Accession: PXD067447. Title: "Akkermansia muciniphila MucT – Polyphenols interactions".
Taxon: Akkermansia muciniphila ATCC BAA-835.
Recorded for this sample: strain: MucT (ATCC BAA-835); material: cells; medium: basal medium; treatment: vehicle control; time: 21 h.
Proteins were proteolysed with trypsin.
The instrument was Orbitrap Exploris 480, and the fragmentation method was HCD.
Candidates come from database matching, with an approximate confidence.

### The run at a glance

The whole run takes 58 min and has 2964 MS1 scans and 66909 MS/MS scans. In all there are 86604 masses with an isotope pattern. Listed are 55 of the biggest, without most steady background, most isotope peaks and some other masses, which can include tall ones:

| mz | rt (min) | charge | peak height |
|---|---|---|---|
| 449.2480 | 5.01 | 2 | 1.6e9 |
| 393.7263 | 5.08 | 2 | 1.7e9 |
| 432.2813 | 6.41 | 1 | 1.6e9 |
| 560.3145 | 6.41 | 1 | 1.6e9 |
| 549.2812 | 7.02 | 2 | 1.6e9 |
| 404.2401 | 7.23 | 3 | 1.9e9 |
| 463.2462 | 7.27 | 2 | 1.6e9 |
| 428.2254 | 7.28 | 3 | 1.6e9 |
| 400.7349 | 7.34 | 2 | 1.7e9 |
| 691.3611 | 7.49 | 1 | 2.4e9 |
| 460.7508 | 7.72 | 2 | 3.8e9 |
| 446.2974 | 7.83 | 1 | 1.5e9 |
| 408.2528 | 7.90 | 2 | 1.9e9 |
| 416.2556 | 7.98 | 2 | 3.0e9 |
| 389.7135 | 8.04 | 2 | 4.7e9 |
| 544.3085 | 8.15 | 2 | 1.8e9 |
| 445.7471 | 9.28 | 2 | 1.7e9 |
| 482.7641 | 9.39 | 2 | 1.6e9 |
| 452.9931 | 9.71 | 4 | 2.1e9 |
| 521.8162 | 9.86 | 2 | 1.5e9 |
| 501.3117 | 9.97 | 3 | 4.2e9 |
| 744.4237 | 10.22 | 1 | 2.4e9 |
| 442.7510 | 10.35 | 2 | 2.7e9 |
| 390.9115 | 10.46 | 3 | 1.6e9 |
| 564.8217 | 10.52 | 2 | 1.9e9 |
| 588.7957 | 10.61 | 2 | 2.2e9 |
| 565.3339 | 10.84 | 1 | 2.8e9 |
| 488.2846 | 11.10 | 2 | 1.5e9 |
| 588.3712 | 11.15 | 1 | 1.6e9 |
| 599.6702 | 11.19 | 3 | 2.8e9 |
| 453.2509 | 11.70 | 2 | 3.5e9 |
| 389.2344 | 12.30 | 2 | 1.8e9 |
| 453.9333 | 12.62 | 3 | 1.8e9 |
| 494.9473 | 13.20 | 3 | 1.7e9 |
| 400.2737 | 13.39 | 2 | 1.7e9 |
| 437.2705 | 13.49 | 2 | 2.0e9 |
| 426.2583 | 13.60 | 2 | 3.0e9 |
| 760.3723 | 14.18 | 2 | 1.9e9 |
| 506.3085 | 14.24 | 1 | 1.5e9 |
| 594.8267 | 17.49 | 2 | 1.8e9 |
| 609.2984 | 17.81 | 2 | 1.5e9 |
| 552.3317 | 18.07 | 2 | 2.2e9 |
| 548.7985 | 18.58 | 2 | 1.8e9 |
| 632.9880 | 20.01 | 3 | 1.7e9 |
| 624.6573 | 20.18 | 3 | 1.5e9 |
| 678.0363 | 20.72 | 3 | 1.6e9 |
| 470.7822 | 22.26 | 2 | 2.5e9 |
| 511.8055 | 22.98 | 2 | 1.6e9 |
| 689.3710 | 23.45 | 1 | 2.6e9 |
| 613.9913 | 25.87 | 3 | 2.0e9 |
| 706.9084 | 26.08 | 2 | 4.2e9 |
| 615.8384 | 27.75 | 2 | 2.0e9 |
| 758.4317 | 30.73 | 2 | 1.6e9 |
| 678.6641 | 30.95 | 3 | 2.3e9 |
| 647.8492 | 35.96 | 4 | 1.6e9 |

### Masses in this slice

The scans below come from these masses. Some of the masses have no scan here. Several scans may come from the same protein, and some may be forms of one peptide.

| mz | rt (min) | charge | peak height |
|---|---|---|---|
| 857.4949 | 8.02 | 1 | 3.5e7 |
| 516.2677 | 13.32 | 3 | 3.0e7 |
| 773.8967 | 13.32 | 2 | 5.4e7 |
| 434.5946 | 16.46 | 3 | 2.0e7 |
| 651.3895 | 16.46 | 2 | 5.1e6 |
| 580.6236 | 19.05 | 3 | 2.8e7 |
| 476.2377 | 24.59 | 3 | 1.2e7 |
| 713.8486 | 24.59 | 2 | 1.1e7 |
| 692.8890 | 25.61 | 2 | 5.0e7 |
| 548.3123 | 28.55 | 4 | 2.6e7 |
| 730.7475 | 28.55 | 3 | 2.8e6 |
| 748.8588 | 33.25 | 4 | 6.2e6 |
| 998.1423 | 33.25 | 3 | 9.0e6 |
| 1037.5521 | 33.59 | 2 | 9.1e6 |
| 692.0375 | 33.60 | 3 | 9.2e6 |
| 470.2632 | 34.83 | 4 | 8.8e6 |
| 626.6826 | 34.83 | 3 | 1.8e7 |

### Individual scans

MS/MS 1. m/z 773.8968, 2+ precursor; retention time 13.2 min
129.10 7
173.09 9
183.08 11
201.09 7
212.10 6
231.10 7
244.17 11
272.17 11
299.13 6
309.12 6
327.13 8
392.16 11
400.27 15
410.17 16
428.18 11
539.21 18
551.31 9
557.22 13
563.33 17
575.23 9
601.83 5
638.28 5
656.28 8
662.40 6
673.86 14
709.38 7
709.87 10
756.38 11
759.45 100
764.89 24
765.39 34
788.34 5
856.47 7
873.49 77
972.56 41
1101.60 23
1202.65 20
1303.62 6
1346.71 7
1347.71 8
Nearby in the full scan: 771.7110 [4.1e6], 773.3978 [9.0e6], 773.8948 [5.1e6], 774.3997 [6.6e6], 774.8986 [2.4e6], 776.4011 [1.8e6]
Shortlist:
#1 EAGSTEVNPVYRPK 99%
From: Glycosyl transferase family 51 (Amuc_2122, B2UPQ3)
Ion assignments: 759.45 is y6, 873.49 is y7, 972.56 is y8, 765.39 is precursor-NH3(2+), 764.89 is precursor-H2O(2+), 1101.60 is y9, 1202.65 is y10, 563.33 is y4, 400.27 is y3, 673.86 is y12(2+), 557.22 is b6-H2O, 244.17 is y2, 428.18 is b5-H2O, 183.08 is b2-H2O, 709.87 is y13(2+) iso1, 575.23 is b6, 173.09 is a2, 551.31 is y9(2+), 1347.71 is y12 iso1, 327.13 is b4-H2O, 656.28 is b7-H2O, 1346.71 is y12, 856.47 is y7-NH3, 709.38 is y13(2+), 231.10 is TE internal, 201.09 is b2, 129.10 is y1-H2O, 662.40 is y5, 1303.62 is b12, 212.10 is NP internal, 601.83 is y10(2+), 788.34 is b8

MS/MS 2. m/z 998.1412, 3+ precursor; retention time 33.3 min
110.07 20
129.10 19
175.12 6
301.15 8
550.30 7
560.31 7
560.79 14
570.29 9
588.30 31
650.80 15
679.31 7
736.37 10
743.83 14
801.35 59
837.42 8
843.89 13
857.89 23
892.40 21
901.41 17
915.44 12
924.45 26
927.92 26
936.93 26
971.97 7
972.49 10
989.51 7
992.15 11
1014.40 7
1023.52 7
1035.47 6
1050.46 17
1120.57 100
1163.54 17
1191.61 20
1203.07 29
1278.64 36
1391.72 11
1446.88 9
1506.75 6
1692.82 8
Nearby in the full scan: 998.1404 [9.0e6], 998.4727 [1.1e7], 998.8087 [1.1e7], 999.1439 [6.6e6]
Shortlist:
#1 KGDSSLPFCDLHGEDISAPVSTFTAQNR 99%
From: Glycosyl transferase family 51 (Amuc_2122, B2UPQ3)
Ion assignments: 1120.57 is y10, 801.35 is b15(2+), 1278.64 is y12, 588.30 is b6, 1203.07 is y22(2+), 927.92 is b18-H2O(2+), 936.93 is b18(2+), 924.45 is y8, 857.89 is b16(2+), 892.40 is b17-H2O(2+), 1191.61 is y11, 110.07 is H immonium, 1050.46 is b10, 901.41 is b17(2+), 1163.54 is b11, 650.80 is b12(2+), 743.83 is b14(2+), 560.79 is y10(2+), 915.44 is y17(2+), 1391.72 is y13, 736.37 is y6, 570.29 is b6-H2O, 837.42 is y7, 301.15 is b3, 1692.82 is y16, 679.31 is b13(2+), 1023.52 is y9, 175.12 is y1, 1506.75 is y14

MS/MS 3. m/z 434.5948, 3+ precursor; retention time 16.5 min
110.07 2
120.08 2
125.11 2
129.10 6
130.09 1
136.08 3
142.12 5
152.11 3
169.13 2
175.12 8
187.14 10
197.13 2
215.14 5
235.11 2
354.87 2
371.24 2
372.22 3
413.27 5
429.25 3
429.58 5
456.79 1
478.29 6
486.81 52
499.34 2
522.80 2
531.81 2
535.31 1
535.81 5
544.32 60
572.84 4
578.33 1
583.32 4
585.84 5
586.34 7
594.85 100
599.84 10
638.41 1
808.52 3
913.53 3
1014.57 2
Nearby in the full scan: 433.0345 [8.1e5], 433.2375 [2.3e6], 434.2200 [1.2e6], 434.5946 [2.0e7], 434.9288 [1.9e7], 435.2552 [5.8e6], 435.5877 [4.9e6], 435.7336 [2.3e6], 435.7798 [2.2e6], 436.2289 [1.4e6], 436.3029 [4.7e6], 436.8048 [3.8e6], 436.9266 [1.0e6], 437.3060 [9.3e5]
Shortlist:
#1 LTDFGIRKPVR 99%
From: Glycosyl transferase family 51 (Amuc_2122, B2UPQ3)
Ion assignments: 594.85 is y10(2+), 544.32 is y9(2+), 486.81 is y8(2+), 187.14 is a2, 175.12 is y1, 586.34 is y10-NH3(2+), 478.29 is y8-NH3(2+), 585.84 is y10-H2O(2+), 413.27 is y7(2+), 535.81 is y9-NH3(2+), 215.14 is b2, 913.53 is b8-H2O, 808.52 is y7-NH3, 120.08 is F immonium, 499.34 is y4, 197.13 is b2-H2O, 371.24 is y3, 535.31 is y9-H2O(2+), 638.41 is y5-NH3

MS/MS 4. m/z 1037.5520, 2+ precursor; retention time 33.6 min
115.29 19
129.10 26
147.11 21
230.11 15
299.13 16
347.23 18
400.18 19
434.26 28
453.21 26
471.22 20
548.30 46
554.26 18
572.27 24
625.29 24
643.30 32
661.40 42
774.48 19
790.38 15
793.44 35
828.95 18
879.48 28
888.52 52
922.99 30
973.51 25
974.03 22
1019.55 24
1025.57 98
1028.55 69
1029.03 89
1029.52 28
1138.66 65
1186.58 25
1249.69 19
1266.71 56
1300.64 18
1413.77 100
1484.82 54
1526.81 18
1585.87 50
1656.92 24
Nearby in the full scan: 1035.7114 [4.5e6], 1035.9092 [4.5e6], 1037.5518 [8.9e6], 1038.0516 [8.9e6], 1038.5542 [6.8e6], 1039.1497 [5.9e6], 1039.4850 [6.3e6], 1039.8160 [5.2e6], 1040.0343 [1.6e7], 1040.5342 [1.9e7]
Shortlist:
#1 GATSTATAFQLHNILNSSLK 99%
From: Glycosyl transferase family 51 (Amuc_2122, B2UPQ3)
Ion assignments: 1413.77 is y12, 1025.57 is y9, 1029.03 is precursor-NH3(2+), 1028.55 is precursor-H2O(2+), 1138.66 is y10, 1266.71 is y11, 1484.82 is y13, 888.52 is y8, 1585.87 is y14, 548.30 is y5, 793.44 is y14(2+), 643.30 is b8-H2O, 922.99 is y17(2+), 434.26 is y4, 879.48 is y16(2+), 129.10 is y1-H2O, 973.51 is y18(2+), 1186.58 is b12, 1656.92 is y15, 572.27 is b7-H2O, 147.11 is y1, 471.22 is b6-H2O, 1249.69 is y11-NH3, 400.18 is b5-H2O, 774.48 is y7, 347.23 is y3, 828.95 is y15(2+), 1300.64 is b13, 1526.81 is b15, 299.13 is b4-H2O, 790.38 is b9-H2O, 230.11 is b3

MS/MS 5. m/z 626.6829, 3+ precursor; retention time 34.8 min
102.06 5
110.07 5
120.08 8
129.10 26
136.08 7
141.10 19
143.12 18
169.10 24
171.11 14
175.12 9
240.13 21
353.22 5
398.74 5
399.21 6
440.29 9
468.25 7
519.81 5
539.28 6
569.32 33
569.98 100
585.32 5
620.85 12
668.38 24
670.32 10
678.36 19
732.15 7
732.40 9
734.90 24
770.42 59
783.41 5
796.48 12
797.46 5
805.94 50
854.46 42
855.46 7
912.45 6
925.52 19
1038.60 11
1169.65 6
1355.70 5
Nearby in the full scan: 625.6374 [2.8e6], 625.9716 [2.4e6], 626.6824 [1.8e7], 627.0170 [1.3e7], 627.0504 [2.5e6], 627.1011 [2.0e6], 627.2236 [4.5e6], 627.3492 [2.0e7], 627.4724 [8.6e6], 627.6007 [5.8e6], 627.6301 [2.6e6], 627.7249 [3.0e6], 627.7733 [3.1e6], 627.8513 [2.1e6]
Shortlist:
#1 VAPAALDAMIEKVGLSHR 99%
From: ABC transporter related (Amuc_0335, B2UMW8)
Ion assignments: 569.98 is y16(3+), 770.42 is y14(2+), 805.94 is y15(2+), 854.46 is y16(2+), 569.32 is y5, 169.10 is AP internal, 668.38 is y6, 734.90 is y13(2+), 240.13 is APA internal, 141.10 is AP-CO internal, 678.36 is y12(2+), 925.52 is y8, 143.12 is a2, 171.11 is b2, 620.85 is y11(2+), 796.48 is y7, 1038.60 is y9, 175.12 is y1, 468.25 is PAALD internal, 539.28 is PAALDA internal, 1169.65 is y10, 102.06 is E immonium, 398.74 is y7(2+), 353.22 is PAAL internal, 519.81 is y9(2+), 1355.70 is y12, 110.07 is H immonium, 585.32 is y10(2+)

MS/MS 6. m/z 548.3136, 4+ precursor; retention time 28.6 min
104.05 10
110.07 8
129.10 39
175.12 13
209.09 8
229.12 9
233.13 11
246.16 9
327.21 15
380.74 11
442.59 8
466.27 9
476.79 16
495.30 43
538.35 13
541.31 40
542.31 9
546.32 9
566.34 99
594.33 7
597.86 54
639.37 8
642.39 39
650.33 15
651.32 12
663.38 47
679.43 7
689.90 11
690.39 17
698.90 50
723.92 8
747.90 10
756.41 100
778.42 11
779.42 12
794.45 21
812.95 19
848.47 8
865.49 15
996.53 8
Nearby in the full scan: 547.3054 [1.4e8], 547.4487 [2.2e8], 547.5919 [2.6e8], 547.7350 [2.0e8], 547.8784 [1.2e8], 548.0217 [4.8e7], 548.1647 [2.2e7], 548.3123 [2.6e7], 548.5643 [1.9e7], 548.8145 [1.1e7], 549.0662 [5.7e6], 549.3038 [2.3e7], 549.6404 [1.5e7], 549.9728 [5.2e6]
Shortlist:
#1 RVAPAALDAMIEKVGLSHRR 99%
From: ABC transporter related (Amuc_0335, B2UMW8)
Ion assignments: 756.41 is y13(2+), 566.34 is b6, 597.86 is y10(2+), 698.90 is y12(2+), 663.38 is y11(2+), 495.30 is b5, 541.31 is y9(2+), 794.45 is b8, 812.95 is y14(2+), 690.39 is y12-H2O(2+) iso1, 476.79 is y8(2+), 327.21 is b3, 865.49 is b9, 175.12 is y1, 689.90 is y12-H2O(2+), 104.05 is M immonium, 747.90 is y13-NH3(2+), 229.12 is LD internal, 466.27 is y12(3+), 542.31 is y14(3+), 442.59 is y11(3+), 110.07 is H immonium, 996.53 is b10, 848.47 is y15(2+), 679.43 is b7

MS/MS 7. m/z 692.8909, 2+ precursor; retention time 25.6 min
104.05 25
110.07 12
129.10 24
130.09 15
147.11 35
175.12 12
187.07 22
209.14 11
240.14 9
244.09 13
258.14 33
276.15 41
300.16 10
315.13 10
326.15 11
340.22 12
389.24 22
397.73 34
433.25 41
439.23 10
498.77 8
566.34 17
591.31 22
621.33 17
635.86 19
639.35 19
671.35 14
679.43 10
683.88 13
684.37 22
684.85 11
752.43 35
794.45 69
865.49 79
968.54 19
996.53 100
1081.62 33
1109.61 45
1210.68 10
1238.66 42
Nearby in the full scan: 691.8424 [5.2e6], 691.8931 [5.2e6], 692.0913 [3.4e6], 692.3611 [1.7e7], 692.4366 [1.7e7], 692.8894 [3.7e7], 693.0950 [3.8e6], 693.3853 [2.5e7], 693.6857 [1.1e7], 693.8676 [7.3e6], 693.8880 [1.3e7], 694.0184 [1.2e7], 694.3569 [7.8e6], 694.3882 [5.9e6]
Relative to scan 6, this peptide measures about 805.46 Da lighter. Recurring here: scan 6's b6, b7, b8, b9 and b10.
Shortlist:
#1 RVAPAALDAMIEK 90%
From: ABC transporter related (Amuc_0335, B2UMW8)
Ion assignments: 996.53 is b10, 865.49 is b9, 794.45 is b8, 1109.61 is b11, 1238.66 is b12, 276.15 is y2, 433.25 is b9(2+), 147.11 is y1, 397.73 is b8(2+), 1081.62 is a11, 258.14 is y2-H2O, 104.05 is M immonium, 129.10 is y1-H2O, 591.31 is y5, 684.37 is precursor-NH3(2+), 389.24 is y3, 187.07 is DA internal, 968.54 is a10, 566.34 is b6, 130.09 is y1-NH3, 683.88 is precursor-H2O(2+), 340.22 is b7(2+), 679.43 is b7, 300.16 is ALD internal, 240.14 is APA internal, 498.77 is b10(2+)
Another precursor seems to contribute: TSHITVILADQEG, 2+, precursor 692.36. Ions: 326.15 is b3, 439.23 is b4, 639.35 is b6, 752.43 is b7

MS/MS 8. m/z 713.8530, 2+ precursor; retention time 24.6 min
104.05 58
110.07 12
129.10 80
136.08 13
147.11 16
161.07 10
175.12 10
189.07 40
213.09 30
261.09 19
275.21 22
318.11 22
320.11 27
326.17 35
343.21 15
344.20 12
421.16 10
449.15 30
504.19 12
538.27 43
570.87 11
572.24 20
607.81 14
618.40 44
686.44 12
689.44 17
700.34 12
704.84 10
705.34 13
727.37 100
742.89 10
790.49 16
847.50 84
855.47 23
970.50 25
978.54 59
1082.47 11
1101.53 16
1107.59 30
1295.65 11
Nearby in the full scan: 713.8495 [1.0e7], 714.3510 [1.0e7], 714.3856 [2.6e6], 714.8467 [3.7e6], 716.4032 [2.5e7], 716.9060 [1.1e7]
Shortlist:
#1 MGMEMGTAPFVKK 90%
From: Glycosyl transferase family 51 (Amuc_2122, B2UPQ3)
Ion assignments: 847.50 is y8, 129.10 is y1-H2O, 978.54 is y9, 104.05 is M immonium, 618.40 is y5, 189.07 is b2, 449.15 is b4, 1107.59 is y10, 320.11 is b3, 318.11 is GME internal, 275.21 is y2, 261.09 is ME internal, 689.44 is y6, 790.49 is y7, 147.11 is y1, 705.34 is precursor-H2O(2+) iso1, 344.20 is PFV internal, 1295.65 is y12, 161.07 is a2, 704.84 is precursor-H2O(2+), 421.16 is a4

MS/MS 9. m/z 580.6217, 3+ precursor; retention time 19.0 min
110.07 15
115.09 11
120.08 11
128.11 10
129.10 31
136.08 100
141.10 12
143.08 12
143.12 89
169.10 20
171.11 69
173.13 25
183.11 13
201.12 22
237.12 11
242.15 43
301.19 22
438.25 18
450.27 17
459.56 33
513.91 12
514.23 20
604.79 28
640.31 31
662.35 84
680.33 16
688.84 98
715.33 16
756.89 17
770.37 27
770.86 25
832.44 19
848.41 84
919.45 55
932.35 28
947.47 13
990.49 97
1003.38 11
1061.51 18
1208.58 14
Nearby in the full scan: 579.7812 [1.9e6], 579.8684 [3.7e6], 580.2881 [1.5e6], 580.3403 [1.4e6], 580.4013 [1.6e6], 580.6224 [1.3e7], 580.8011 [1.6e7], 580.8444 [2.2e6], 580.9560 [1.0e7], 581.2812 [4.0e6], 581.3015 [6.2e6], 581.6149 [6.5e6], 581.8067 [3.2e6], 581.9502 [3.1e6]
Shortlist:
#1 VTYPAFNDGSHIHGPK 99%
From: Redoxin domain protein (Amuc_2173, B2UPV2)
Ion assignments: 136.08 is Y immonium, 688.84 is y13(2+), 459.56 is y13(3+), 640.31 is y12(2+), 129.10 is y1-H2O, 604.79 is y11(2+), 770.37 is y14(2+), 173.13 is a2, 301.19 is y3, 201.12 is b2, 832.44 is y8, 438.25 is y4, 1061.51 is y10, 680.33 is y13-NH3(2+), 110.07 is H immonium, 1208.58 is y11, 183.11 is b2-H2O, 947.47 is y9, 120.08 is F immonium
Another precursor seems to contribute: AVAAGEPDGFVK, 2+, precursor 580.80. Ions: 171.11 is b2, 242.15 is b3, 450.27 is y4, 662.35 is y6, 848.41 is y8, 919.45 is y9, 990.49 is y10

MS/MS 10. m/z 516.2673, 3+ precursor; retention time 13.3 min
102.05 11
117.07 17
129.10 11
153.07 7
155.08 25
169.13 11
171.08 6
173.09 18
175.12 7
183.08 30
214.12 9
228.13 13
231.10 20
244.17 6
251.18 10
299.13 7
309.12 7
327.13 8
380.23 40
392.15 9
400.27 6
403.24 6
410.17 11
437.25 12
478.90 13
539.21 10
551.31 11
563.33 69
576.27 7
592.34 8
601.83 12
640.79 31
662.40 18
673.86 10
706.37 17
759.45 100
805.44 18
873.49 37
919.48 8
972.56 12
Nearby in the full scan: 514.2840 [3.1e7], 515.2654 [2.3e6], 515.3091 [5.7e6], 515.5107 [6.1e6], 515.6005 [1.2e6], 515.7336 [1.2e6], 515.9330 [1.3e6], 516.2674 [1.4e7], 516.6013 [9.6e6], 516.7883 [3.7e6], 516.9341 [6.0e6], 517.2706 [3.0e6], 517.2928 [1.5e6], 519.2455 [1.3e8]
The same neutral mass as scan 1, at another charge and at about the same time. Recurring here: scan 1's y4, y5, y6, y7, y8, y9(2+), y10(2+) and y12(2+).
Shortlist:
#1 EAGSTEVNPVYRPK 99%
From: Glycosyl transferase family 51 (Amuc_2122, B2UPQ3)
Ion assignments: 759.45 is y6, 563.33 is y4, 380.23 is y6(2+), 873.49 is y7, 183.08 is b2-H2O, 231.10 is TE internal, 662.40 is y5, 173.09 is a2, 601.83 is y10(2+), 437.25 is y7(2+), 972.56 is y8, 129.10 is y1-H2O, 102.05 is a1, 551.31 is y9(2+), 673.86 is y12(2+), 214.12 is VN internal, 327.13 is b4-H2O, 400.27 is y3, 244.17 is y2

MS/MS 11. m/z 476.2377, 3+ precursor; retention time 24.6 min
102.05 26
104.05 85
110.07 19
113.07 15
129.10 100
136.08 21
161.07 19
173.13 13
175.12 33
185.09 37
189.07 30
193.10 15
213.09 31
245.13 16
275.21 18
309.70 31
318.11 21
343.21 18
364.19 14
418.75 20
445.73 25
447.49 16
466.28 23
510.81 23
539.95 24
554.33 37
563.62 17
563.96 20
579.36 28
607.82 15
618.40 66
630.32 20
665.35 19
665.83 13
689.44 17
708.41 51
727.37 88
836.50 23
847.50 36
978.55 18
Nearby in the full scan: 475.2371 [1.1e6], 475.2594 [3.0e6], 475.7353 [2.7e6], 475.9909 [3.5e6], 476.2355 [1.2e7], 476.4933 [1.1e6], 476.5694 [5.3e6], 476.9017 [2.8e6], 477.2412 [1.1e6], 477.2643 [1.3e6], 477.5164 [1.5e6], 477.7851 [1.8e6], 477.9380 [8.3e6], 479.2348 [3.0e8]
The same neutral mass as scan 8, in a different charge state and at about the same time. Shared peaks include that scan's b2, y2, y5, y6, y8 and y9.
Shortlist:
#1 MGMEMGTAPFVKK 90%
From: Glycosyl transferase family 51 (Amuc_2122, B2UPQ3)
Ion assignments: 129.10 is y1-H2O, 104.05 is M immonium, 618.40 is y5, 847.50 is y8, 309.70 is y5(2+), 189.07 is b2, 102.05 is E immonium, 318.11 is GME internal, 161.07 is a2, 978.55 is y9, 275.21 is y2, 689.44 is y6

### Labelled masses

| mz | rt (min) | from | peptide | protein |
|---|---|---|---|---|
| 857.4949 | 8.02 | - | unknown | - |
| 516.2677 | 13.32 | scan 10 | EAGSTEVNPVYRPK | Glycosyl transferase family 51 (B2UPQ3) |
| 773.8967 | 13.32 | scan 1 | EAGSTEVNPVYRPK | Glycosyl transferase family 51 (B2UPQ3) |
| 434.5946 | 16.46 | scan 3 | LTDFGIRKPVR | Glycosyl transferase family 51 (B2UPQ3) |
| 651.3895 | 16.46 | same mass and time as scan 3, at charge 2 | LTDFGIRKPVR | Glycosyl transferase family 51 (B2UPQ3) |
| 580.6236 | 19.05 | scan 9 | VTYPAFNDGSHIHGPK | Redoxin domain protein (B2UPV2) |
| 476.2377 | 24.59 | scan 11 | MGMEMGTAPFVKK | Glycosyl transferase family 51 (B2UPQ3) |
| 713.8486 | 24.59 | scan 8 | MGMEMGTAPFVKK | Glycosyl transferase family 51 (B2UPQ3) |
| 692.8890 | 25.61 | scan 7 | RVAPAALDAMIEK | ABC transporter related (B2UMW8) |
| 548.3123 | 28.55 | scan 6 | RVAPAALDAMIEKVGLSHRR | ABC transporter related (B2UMW8) |
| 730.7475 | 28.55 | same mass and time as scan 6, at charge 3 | RVAPAALDAMIEKVGLSHRR | ABC transporter related (B2UMW8) |
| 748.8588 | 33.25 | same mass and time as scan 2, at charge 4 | KGDSSLPFCDLHGEDISAPVSTFTAQNR | Glycosyl transferase family 51 (B2UPQ3) |
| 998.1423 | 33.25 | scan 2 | KGDSSLPFCDLHGEDISAPVSTFTAQNR | Glycosyl transferase family 51 (B2UPQ3) |
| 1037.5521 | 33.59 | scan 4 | GATSTATAFQLHNILNSSLK | Glycosyl transferase family 51 (B2UPQ3) |
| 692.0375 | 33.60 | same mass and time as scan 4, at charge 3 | GATSTATAFQLHNILNSSLK | Glycosyl transferase family 51 (B2UPQ3) |
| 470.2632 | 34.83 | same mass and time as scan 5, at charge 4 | VAPAALDAMIEKVGLSHR | ABC transporter related (B2UMW8) |
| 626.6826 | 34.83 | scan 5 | VAPAALDAMIEKVGLSHR | ABC transporter related (B2UMW8) |

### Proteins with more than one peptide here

- Scans 1, 2, 3, 4, 8, 10 and 11: 5 peptides of Glycosyl transferase family 51 (Amuc_2122, B2UPQ3). These scans cover residues 476-513, 575-594 and 722-749 of its 829 residues.
- Scans 5, 6 and 7: 3 peptides of ABC transporter related (Amuc_0335, B2UMW8). These scans cover residues 118-137 of its 248 residues.